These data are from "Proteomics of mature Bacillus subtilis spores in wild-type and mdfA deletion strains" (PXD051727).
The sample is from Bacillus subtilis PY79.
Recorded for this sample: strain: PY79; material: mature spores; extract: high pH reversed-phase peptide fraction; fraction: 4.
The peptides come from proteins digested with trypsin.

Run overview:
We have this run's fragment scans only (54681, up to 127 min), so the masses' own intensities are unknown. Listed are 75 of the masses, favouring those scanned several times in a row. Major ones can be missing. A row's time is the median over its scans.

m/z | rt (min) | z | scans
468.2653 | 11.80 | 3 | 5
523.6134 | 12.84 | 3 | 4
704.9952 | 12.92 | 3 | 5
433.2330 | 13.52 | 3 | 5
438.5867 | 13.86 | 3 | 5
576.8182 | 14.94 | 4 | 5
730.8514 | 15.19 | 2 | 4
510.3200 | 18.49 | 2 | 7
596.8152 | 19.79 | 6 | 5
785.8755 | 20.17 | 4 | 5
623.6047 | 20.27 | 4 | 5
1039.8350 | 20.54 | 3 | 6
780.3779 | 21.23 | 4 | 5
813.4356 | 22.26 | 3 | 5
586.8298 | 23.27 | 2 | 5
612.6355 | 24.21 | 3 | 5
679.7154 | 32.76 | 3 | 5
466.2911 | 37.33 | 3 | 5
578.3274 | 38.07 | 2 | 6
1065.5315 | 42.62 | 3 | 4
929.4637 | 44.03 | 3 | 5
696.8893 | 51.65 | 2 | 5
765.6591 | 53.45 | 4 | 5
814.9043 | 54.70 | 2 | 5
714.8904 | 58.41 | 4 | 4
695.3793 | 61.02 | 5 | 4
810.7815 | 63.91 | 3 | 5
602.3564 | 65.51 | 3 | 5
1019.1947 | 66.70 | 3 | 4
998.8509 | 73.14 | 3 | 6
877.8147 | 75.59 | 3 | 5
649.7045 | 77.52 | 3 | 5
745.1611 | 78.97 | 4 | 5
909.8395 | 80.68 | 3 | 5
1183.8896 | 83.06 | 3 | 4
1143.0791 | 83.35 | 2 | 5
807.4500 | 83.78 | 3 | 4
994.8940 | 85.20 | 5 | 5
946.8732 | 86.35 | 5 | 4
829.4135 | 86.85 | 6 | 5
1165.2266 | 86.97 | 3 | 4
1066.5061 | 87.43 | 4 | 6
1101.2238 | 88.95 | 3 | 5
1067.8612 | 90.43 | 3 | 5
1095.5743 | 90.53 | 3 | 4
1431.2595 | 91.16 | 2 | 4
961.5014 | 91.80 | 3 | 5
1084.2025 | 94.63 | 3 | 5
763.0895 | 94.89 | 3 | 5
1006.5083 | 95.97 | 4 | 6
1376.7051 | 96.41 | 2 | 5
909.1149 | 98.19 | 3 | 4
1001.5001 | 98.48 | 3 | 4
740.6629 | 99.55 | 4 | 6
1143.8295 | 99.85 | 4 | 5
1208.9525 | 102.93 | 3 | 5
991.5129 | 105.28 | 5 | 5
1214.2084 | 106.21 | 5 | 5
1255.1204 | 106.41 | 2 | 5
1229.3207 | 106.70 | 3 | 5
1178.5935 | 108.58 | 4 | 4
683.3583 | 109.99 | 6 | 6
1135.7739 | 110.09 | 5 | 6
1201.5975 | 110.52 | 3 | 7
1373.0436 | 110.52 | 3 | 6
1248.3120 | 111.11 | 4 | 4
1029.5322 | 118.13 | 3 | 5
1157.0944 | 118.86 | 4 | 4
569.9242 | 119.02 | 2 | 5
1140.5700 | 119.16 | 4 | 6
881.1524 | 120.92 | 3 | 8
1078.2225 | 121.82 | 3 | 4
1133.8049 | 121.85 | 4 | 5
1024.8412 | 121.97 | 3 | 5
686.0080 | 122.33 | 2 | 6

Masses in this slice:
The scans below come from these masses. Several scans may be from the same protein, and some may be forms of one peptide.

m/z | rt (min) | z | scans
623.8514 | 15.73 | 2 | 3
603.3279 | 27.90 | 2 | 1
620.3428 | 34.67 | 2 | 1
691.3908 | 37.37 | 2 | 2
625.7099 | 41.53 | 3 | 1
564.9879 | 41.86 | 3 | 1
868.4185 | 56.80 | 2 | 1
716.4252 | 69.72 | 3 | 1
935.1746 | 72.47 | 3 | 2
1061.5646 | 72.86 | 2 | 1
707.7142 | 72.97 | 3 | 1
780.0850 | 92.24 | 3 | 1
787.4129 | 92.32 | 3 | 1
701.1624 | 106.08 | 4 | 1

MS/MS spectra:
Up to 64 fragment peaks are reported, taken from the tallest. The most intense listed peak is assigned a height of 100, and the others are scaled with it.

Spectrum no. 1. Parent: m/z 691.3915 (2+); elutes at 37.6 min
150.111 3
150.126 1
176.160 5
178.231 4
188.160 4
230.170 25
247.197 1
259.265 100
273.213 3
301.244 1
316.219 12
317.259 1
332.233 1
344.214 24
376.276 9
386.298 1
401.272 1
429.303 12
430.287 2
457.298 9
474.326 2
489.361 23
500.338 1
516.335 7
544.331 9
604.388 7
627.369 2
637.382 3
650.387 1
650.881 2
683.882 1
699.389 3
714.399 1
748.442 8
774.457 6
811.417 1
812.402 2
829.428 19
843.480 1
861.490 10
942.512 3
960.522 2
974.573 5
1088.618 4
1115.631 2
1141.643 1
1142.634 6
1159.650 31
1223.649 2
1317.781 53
Best hit: (tmt)-NISM(ox)SDLK(tmt)
Conf.: 0.99
From: Phenylalanine--tRNA ligase alpha subunit (pheS, P17921)
Fragment ions: 376.276: y1+; 489.361: y2+; 604.388: y3+; 344.214: b1+; 457.298: b2+; 544.331: b3+; 774.457: y5-CH4SO+; 861.490: y6-CH4SO+; 974.573: y7-CH4SO+; 627.369: b4-CH4SO+; 714.399: b5-CH4SO+; 829.428: b6-CH4SO+; 942.512: b7-CH4SO+; 316.219: a1+; 429.303: a2+; 516.335: a3+; 230.170: intact tag

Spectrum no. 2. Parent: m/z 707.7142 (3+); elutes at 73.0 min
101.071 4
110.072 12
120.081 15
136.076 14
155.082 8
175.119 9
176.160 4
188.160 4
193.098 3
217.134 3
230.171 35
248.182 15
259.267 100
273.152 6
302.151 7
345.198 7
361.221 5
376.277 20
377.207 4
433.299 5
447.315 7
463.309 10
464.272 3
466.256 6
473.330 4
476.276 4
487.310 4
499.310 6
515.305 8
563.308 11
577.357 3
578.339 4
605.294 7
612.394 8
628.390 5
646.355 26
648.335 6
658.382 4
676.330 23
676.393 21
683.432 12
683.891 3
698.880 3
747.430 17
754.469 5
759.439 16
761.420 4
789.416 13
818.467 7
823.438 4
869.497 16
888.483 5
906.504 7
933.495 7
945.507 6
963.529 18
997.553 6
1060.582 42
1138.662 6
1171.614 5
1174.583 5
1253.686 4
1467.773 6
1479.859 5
Best hit: (tmt)-M(ox)VSLAADQPGFLGVESVR
Conf.: 0.99
From: Uncharacterized protein YqjZ (yqjZ, P54563)
Fragment ions: 175.119: y1+; 361.221: y3+; 646.355: y6+; 759.439: y7+; 906.504: y8+; 963.529: y9+; 1060.582: y10+; 823.438: y16++; 377.207: b1+; 476.276: b2+; 563.308: b3+; 676.393: b4+; 747.430: b5+; 818.467: b6+; 933.495: b7+; 1171.614: y11-NH3+; 499.310: b3-CH4SO+; 612.394: b4-CH4SO+; 658.382: b4-H2O+; 683.432: b5-CH4SO+; 754.469: b6-CH4SO+; 869.497: b7-CH4SO+; 997.553: b8-CH4SO+; 302.151: int. PGF; 101.071: imm. Q; 120.081: imm. F; 230.171: intact tag

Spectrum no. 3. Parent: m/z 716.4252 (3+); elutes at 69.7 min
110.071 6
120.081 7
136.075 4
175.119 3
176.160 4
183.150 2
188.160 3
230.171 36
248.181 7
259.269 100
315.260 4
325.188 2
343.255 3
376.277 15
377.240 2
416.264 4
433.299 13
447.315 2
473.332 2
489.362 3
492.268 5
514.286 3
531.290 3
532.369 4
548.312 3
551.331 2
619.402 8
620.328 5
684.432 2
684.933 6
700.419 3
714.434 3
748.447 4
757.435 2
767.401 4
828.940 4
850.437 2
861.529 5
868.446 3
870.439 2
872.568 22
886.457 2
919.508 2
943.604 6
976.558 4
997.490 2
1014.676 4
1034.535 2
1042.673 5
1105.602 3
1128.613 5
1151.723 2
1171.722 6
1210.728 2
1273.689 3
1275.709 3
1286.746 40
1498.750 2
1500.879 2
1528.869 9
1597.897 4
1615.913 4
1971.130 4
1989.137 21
Best hit: (tmt)-LGK(tmt)DAVEDLESVGK(tmt)
Conf.: 0.99
From: Dermcidin (DCD, P81605, Homo sapiens), a common contaminant
Fragment ions: 376.277: y1+; 433.299: y2+; 532.369: y3+; 619.402: y4+; 748.447: y5+; 861.529: y6+; 976.558: y7+; 1105.602: y8+; 1275.709: y10+; 343.255: b1+; 872.568: b4+; 943.604: b5+; 1042.673: b6+; 1171.722: b7+; 1286.746: b8+; 700.419: b9++; 1528.869: b10+; 1615.913: b11+; 1597.897: b11-H2O+; 315.260: a1+; 1014.676: a6+; 1500.879: a10+; 230.171: intact tag

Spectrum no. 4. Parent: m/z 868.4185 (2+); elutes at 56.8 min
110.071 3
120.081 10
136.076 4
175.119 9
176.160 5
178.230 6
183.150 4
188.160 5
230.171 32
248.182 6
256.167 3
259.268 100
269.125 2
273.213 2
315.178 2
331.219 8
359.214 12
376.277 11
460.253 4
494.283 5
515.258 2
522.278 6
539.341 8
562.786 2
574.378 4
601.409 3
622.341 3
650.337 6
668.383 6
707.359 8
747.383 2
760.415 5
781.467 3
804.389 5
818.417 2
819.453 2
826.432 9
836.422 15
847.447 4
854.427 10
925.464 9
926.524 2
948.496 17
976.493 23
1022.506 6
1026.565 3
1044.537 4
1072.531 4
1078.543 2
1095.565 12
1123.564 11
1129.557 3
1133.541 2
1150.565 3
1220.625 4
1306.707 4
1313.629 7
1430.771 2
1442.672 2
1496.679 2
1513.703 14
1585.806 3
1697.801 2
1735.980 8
Best hit: (tmt)-EYQGFAFGM(ox)GVER
Conf.: 0.99
From: Phenylalanine--tRNA ligase alpha subunit (pheS, P17921)
Fragment ions: 175.119: y1+; 460.253: y4+; 359.214: b1+; 522.278: b2+; 650.337: b3+; 707.359: b4+; 854.427: b5+; 925.464: b6+; 1072.531: b7+; 1129.557: b8+; 747.383: y7-CH4SO+; 818.417: y8-CH4SO+; 1022.506: y10-CH4SO+; 1150.565: y11-CH4SO+; 1313.629: y12-CH4SO+; 836.422: b5-H2O+; 331.219: a1+; 494.283: a2+; 622.341: a3+; 826.432: a5+; 1044.537: a7+; 120.081: imm. F; 136.076: imm. Y; 230.171: intact tag
Probably co-isolated: (tmt)-RSGTESEFPLQNTGSLEYK(tmt) (3+), giving 376.277: y1+; 539.341: y2+; 668.383: y3+; 760.415: b5+; 781.467: y4+; 847.447: b6+; 976.493: b7+; 1026.565: y7+; 1123.564: b8+

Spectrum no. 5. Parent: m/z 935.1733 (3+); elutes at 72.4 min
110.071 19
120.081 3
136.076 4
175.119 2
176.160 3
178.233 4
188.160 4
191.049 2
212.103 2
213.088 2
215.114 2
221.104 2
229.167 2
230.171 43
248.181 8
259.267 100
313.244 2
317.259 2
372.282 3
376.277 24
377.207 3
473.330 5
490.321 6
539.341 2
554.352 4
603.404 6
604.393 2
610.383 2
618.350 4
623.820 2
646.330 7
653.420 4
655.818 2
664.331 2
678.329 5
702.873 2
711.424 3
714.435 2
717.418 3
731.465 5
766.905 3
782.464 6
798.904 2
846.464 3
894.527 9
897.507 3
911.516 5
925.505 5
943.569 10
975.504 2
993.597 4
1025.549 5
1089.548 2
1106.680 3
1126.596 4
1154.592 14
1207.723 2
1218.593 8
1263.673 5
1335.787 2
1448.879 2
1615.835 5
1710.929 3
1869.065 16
Best hit: (tmt)-M(ox)IQVEENEHIQTLVYQLNK(tmt)
Conf.: 0.99
From: Phosphoserine phosphatase RsbX (rsbX, P17906)
Fragment ions: 376.277: y1+; 490.321: y2+; 603.404: y3+; 731.465: y4+; 894.527: y5+; 993.597: y6+; 1106.680: y7+; 1207.723: y8+; 1335.787: y9+; 1448.879: y10+; 377.207: b1+; 618.350: b3+; 717.418: b4+; 846.464: b5+; 975.504: b6+; 1089.548: b7+; 1218.593: b8+; 678.329: b9++; 798.904: b11++; 714.435: y4-NH3+; 554.352: b3-CH4SO+; 653.420: b4-CH4SO+; 782.464: b5-CH4SO+; 1025.549: b7-CH4SO+; 1154.592: b8-CH4SO+; 110.071: imm. H; 136.076: imm. Y; 230.171: intact tag

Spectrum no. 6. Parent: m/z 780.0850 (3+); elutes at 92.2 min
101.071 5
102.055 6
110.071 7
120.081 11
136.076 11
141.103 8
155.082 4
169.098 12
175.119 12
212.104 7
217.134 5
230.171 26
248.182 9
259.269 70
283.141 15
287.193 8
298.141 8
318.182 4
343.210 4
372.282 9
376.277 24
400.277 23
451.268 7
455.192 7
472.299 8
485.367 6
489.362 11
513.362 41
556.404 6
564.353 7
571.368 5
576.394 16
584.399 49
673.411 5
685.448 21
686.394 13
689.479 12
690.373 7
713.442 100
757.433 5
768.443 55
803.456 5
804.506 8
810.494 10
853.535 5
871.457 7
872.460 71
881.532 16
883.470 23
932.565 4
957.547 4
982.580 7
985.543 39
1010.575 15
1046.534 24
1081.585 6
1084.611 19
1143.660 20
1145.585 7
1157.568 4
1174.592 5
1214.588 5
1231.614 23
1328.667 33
Best hit: (tmt)-GLLAEPAEPGQYDGFLYLR
Conf.: 0.99
From: Uncharacterized peptidase YtmA (ytmA, O34493)
Fragment ions: 175.119: y1+; 451.268: y3+; 564.353: y4+; 768.443: y6+; 883.470: y7+; 1046.534: y8+; 1174.592: y9+; 1231.614: y10+; 1328.667: y11+; 287.193: b1+; 400.277: b2+; 513.362: b3+; 584.399: b4+; 713.442: b5+; 810.494: b6+; 881.532: b7+; 1010.575: b8+; 1157.568: y9-NH3+; 1214.588: y10-NH3+; 372.282: a2+; 485.367: a3+; 556.404: a4+; 685.448: a5+; 853.535: a7+; 982.580: a8+; 141.103: int. PA-CO; 155.082: int. PG; 169.098: int. PA; 283.141: int. PGQ; 298.141: int. AEP; 318.182: int. GFL; 101.071: imm. Q; 102.055: imm. E; 120.081: imm. F; 136.076: imm. Y; 230.171: intact tag
Probably co-isolated: (tmt)-LEVDADLVIPNQDLSLK(tmt) (3+), giving 376.277: y1+; 472.299: b2+; 489.362: y2+; 571.368: b3+; 576.394: y3+; 686.394: b4+; 689.479: y4+; 757.433: b5+; 804.506: y5+; 872.460: b6+; 932.565: y6+; 985.543: b7+; 1084.611: b8+; 1143.660: y8+

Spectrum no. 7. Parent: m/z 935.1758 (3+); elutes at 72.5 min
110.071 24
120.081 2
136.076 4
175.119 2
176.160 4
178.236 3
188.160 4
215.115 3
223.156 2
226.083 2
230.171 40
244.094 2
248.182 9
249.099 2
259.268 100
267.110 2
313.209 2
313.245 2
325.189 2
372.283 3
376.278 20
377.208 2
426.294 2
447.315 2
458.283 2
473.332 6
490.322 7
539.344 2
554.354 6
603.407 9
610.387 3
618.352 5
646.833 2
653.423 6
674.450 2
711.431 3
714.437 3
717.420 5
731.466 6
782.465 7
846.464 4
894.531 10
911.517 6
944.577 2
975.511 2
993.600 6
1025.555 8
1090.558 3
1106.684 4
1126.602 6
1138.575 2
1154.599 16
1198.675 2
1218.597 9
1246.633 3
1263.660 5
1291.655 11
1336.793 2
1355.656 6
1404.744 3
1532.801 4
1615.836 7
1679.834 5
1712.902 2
The same precursor as scan 5 and at about the same time. Shared peaks include that scan's b8+, y1+, y2+, y3+, y4+, y5+, y6+ and y7+.
Best hit: (tmt)-M(ox)IQVEENEHIQTLVYQLNK(tmt)
Conf.: 0.99
From: Phosphoserine phosphatase RsbX (rsbX, P17906)
Fragment ions: 376.278: y1+; 490.322: y2+; 603.407: y3+; 731.466: y4+; 894.531: y5+; 993.600: y6+; 1106.684: y7+; 377.208: b1+; 618.352: b3+; 717.420: b4+; 846.464: b5+; 975.511: b6+; 1218.597: b8+; 1355.656: b9+; 714.437: y4-NH3+; 426.294: b2-CH4SO+; 554.354: b3-CH4SO+; 653.423: b4-CH4SO+; 782.465: b5-CH4SO+; 1025.555: b7-CH4SO+; 1154.599: b8-CH4SO+; 1291.655: b9-CH4SO+; 1404.744: b10-CH4SO+; 1532.801: b11-CH4SO+; 1679.834: b12-H2O+; 110.071: imm. H; 136.076: imm. Y; 230.171: intact tag

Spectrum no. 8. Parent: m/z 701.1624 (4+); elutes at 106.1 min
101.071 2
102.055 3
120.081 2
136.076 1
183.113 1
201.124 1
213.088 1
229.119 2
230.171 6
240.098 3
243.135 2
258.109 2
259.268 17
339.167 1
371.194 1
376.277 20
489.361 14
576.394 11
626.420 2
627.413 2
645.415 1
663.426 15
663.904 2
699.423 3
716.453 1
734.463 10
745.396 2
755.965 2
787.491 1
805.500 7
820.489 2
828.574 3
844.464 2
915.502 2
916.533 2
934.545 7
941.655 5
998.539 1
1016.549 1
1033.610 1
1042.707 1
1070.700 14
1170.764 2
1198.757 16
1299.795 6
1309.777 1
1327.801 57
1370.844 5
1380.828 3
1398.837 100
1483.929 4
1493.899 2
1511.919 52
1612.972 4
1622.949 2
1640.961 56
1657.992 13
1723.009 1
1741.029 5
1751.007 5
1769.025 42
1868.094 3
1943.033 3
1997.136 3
Best hit: (tmt)-LK(tmt)QLEQEALEQVEAASSLK(tmt)
Conf.: 0.99
From: Phenylalanine--tRNA ligase alpha subunit (pheS, P17921)
Fragment ions: 376.277: y1+; 489.361: y2+; 576.394: y3+; 663.426: y4+; 734.463: y5+; 805.500: y6+; 934.545: y7+; 1033.610: y8+; 828.574: b3+; 941.655: b4+; 1070.700: b5+; 1198.757: b6+; 1327.801: b7+; 1398.837: b8+; 1511.919: b9+; 1640.961: b10+; 1769.025: b11+; 1868.094: b12+; 1997.136: b13+; 645.415: y4-H2O+; 716.453: y5-H2O+; 787.491: y6-H2O+; 916.533: y7-H2O+; 1380.828: b8-H2O+; 1493.899: b9-H2O+; 1622.949: b10-H2O+; 1751.007: b11-H2O+; 1042.707: a5+; 1170.764: a6+; 1370.844: a8+; 1483.929: a9+; 1612.972: a10+; 1741.029: a11+; 183.113: int. SL-H2O; 201.124: int. SL; 229.119: int. VE; 240.098: int. EQ-H2O; 243.135: int. LE; 258.109: int. EQ; 371.194: int. QLE; 101.071: imm. Q; 102.055: imm. E; 230.171: intact tag

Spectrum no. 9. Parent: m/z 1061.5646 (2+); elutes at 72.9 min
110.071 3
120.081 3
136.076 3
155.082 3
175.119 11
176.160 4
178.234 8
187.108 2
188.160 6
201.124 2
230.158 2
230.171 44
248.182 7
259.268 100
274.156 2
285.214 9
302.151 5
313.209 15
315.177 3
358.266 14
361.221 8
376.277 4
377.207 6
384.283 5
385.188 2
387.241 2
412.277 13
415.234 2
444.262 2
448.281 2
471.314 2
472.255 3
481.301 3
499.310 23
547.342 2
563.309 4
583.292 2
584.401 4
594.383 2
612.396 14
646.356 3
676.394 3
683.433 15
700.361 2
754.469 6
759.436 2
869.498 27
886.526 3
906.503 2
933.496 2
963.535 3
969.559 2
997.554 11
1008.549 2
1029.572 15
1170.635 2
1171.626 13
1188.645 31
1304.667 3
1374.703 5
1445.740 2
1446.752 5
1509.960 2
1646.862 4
Best hit: (tmt)-M(ox)VSLAADQPGFLGVESVR via the M+1 peak
Conf.: 0.99
From: Uncharacterized protein YqjZ (yqjZ, P54563)
Fragment ions: 175.119: y1+; 361.221: y3+; 646.356: y6+; 759.436: y7+; 906.503: y8+; 963.535: y9+; 1188.645: y11+; 1374.703: y13+; 1445.740: y14+; 377.207: b1+; 563.309: b3+; 676.394: b4+; 933.496: b7+; 472.255: y4-H2O+; 1170.635: y11-H2O+; 1171.626: y11-NH3+; 412.277: b2-CH4SO+; 499.310: b3-CH4SO+; 612.396: b4-CH4SO+; 683.433: b5-CH4SO+; 754.469: b6-CH4SO+; 869.498: b7-CH4SO+; 997.554: b8-CH4SO+; 448.281: a2+; 302.151: int. PGF; 415.234: int. PGFL; 120.081: imm. F; 230.171: intact tag; 1446.752: y14+ isotope

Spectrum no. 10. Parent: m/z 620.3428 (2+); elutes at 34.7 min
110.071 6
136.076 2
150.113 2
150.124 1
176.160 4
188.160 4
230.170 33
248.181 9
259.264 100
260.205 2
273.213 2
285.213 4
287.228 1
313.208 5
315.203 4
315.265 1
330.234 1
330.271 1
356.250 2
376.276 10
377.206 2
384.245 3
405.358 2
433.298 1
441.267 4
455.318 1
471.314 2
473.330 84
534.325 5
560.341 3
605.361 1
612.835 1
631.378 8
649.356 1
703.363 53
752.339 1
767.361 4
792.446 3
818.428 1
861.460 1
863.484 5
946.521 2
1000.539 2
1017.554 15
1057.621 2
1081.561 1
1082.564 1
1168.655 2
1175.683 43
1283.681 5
Best hit: (tmt)-M(ox)AGFDPK(tmt)
Conf.: 0.99
From: Phenylalanine--tRNA ligase alpha subunit (pheS, P17921)
Fragment ions: 376.276: y1+; 473.330: y2+; 792.446: y5+; 863.484: y6+; 377.206: b1+; 767.361: b5+; 455.318: y2-H2O+; 384.245: b2-CH4SO+; 441.267: b3-CH4SO+; 703.363: b5-CH4SO+; 230.170: intact tag

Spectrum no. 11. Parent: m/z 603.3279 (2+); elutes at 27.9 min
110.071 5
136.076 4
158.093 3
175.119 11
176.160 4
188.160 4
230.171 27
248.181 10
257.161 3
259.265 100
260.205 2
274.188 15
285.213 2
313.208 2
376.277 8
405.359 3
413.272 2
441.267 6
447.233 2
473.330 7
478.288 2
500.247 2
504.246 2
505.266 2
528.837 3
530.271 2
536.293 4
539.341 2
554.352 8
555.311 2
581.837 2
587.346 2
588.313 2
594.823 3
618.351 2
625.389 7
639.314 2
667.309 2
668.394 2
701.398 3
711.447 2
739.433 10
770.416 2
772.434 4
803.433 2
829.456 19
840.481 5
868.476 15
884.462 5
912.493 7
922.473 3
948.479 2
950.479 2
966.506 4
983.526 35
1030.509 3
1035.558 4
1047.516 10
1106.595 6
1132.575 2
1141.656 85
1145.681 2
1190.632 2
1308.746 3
Best hit: (tmt)-M(ox)GALANEVR
Conf.: 0.90
From: Phenylalanine--tRNA ligase alpha subunit (pheS, P17921)
Fragment ions: 175.119: y1+; 274.188: y2+; 588.313: y5+; 701.398: y6+; 772.434: y7+; 829.456: y8+; 505.266: b3+; 618.351: b4+; 803.433: b6+; 158.093: y1-NH3+; 257.161: y2-NH3+; 500.247: y4-NH3+; 441.267: b3-CH4SO+; 554.352: b4-CH4SO+; 625.389: b5-CH4SO+; 739.433: b6-CH4SO+; 868.476: b7-CH4SO+; 594.823: p-NH3++; 230.171: intact tag

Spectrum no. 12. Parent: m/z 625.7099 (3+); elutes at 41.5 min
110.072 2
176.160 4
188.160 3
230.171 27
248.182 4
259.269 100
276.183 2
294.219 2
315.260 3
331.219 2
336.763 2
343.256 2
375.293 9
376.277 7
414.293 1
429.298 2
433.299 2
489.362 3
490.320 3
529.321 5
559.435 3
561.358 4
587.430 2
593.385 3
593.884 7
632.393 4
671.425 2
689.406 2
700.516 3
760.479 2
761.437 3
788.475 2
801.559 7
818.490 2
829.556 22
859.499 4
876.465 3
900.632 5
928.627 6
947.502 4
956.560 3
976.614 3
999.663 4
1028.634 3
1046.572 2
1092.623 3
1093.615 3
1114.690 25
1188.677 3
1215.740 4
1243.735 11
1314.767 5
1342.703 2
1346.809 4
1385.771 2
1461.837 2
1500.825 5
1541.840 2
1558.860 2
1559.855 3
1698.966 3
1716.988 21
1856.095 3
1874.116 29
Best hit: (tmt)-IAN(deam)AIADK(tmt)NEK(tmt)
Conf.: 0.60
From: Phenylalanine--tRNA ligase alpha subunit (pheS, P17921), if the peptide is right
Fragment ions: 376.277: y1+; 976.614: y4+; 1346.809: y8+; 1461.837: y9+; 343.256: b1+; 414.293: b2+; 529.321: b3+; 315.260: a1+; 230.171: intact tag

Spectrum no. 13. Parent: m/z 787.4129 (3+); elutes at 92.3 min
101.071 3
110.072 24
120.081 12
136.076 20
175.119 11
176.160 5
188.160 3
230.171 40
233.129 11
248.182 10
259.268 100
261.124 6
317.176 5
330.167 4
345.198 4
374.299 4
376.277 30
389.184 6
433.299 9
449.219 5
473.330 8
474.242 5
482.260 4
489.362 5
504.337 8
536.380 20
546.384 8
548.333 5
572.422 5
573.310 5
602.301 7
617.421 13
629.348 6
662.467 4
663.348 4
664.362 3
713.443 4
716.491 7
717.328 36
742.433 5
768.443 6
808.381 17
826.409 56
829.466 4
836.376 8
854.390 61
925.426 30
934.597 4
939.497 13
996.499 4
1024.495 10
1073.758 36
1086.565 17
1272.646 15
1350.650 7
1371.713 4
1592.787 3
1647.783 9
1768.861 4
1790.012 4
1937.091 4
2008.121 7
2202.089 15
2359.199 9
Best hit: no peptide assigned

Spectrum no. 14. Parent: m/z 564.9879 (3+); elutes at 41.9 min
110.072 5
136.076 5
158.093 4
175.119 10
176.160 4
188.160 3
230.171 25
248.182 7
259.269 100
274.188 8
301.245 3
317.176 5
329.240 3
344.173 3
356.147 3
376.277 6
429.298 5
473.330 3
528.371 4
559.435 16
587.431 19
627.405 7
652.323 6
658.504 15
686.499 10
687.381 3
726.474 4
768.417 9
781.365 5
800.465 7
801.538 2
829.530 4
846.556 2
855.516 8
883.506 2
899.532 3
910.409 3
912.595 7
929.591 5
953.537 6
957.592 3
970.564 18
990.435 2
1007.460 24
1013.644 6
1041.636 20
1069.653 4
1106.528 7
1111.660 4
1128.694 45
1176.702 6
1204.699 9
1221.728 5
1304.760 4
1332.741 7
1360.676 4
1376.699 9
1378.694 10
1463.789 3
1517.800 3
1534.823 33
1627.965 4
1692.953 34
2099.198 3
Best hit: (tmt)-K(tmt)VPEEYQWR
Conf.: 0.99
From: Uncharacterized peptidase YtmA (ytmA, O34493)
Fragment ions: 175.119: y1+; 652.323: y4+; 781.365: y5+; 910.409: y6+; 1007.460: y7+; 1106.528: y8+; 587.431: b1+; 686.499: b2+; 912.595: b4+; 1041.636: b5+; 1204.699: b6+; 158.093: y1-NH3+; 344.173: y2-NH3+; 990.435: y7-NH3+; 559.435: a1+; 658.504: a2+; 1013.644: a5+; 1176.702: a6+; 1692.953: p+; 356.147: int. PEE; 136.076: imm. Y; 230.171: intact tag
Probably co-isolated: (tmt)-VIGQVEVR (2+), giving 274.188: y2+; 627.405: b4+; 687.381: y6+; 726.474: b5+; 800.465: y7+; 855.516: b6+

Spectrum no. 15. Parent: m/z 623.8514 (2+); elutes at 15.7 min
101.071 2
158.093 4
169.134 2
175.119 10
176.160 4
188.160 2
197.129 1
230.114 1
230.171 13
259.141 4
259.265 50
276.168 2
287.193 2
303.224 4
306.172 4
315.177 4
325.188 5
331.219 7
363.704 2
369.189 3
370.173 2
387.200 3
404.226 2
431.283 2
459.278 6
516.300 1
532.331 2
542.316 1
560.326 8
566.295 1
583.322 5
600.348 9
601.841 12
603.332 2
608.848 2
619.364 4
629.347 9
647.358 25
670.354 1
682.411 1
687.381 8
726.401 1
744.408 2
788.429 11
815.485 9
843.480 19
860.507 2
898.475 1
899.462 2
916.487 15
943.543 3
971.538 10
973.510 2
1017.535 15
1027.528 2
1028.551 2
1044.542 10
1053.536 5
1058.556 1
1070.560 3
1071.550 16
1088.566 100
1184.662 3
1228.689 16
Best hit: (tmt)-TQTSPVQTR
Conf.: 0.99
From: Phenylalanine--tRNA ligase alpha subunit (pheS, P17921)
Fragment ions: 175.119: y1+; 276.168: y2+; 404.226: y3+; 600.348: y5+; 687.381: y6+; 788.429: y7+; 916.487: y8+; 331.219: b1+; 459.278: b2+; 560.326: b3+; 647.358: b4+; 744.408: b5+; 843.480: b6+; 971.538: b7+; 158.093: y1-NH3+; 259.141: y2-NH3+; 387.200: y3-NH3+; 583.322: y5-NH3+; 670.354: y6-NH3+; 898.475: y8-H2O+; 899.462: y8-NH3+; 542.316: b3-H2O+; 629.347: b4-H2O+; 726.401: b5-H2O+; 303.224: a1+; 431.283: a2+; 532.331: a3+; 619.364: a4+; 815.485: a6+; 943.543: a7+; 325.188: int. PVQ; 101.071: imm. Q; 230.171: intact tag

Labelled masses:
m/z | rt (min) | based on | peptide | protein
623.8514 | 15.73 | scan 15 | (tmt)-TQTSPVQTR | pheS
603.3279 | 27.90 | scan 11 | (tmt)-M(ox)GALANEVR | pheS
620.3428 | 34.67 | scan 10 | (tmt)-M(ox)AGFDPK(tmt) | pheS
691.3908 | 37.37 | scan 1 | (tmt)-NISM(ox)SDLK(tmt) | pheS
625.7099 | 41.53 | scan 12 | (tmt)-IAN(deam)AIADK(tmt)NEK(tmt) (uncertain) | pheS, if the peptide is right
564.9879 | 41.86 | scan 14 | (tmt)-K(tmt)VPEEYQWR | ytmA
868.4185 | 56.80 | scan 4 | (tmt)-EYQGFAFGM(ox)GVER | pheS
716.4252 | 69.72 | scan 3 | (tmt)-LGK(tmt)DAVEDLESVGK(tmt) | DCD of Homo sapiens, a contaminant
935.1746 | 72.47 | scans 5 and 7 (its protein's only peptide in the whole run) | (tmt)-M(ox)IQVEENEHIQTLVYQLNK(tmt) | rsbX (rests on one peptide)
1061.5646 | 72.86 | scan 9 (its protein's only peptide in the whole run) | (tmt)-M(ox)VSLAADQPGFLGVESVR via the M+1 peak | yqjZ (rests on one peptide)
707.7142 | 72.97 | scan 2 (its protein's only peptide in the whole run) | (tmt)-M(ox)VSLAADQPGFLGVESVR | yqjZ (rests on one peptide)
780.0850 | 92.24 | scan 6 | (tmt)-GLLAEPAEPGQYDGFLYLR | ytmA
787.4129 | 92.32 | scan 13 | unknown | -
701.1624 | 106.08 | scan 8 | (tmt)-LK(tmt)QLEQEALEQVEAASSLK(tmt) | pheS

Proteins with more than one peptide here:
- Scans 1, 4, 8, 10, 11 and 15: 6 peptides of Phenylalanine--tRNA ligase alpha subunit (pheS, P17921). These scans cover residues 5-23, 57-65, 169-177, 221-228 and 297-316 of its 344 residues. Scan 12 may belong here too.
- Scans 6 and 14: 2 peptides of Uncharacterized peptidase YtmA (ytmA, O34493). These scans cover residues 31-49 and 175-183 of its 257 residues.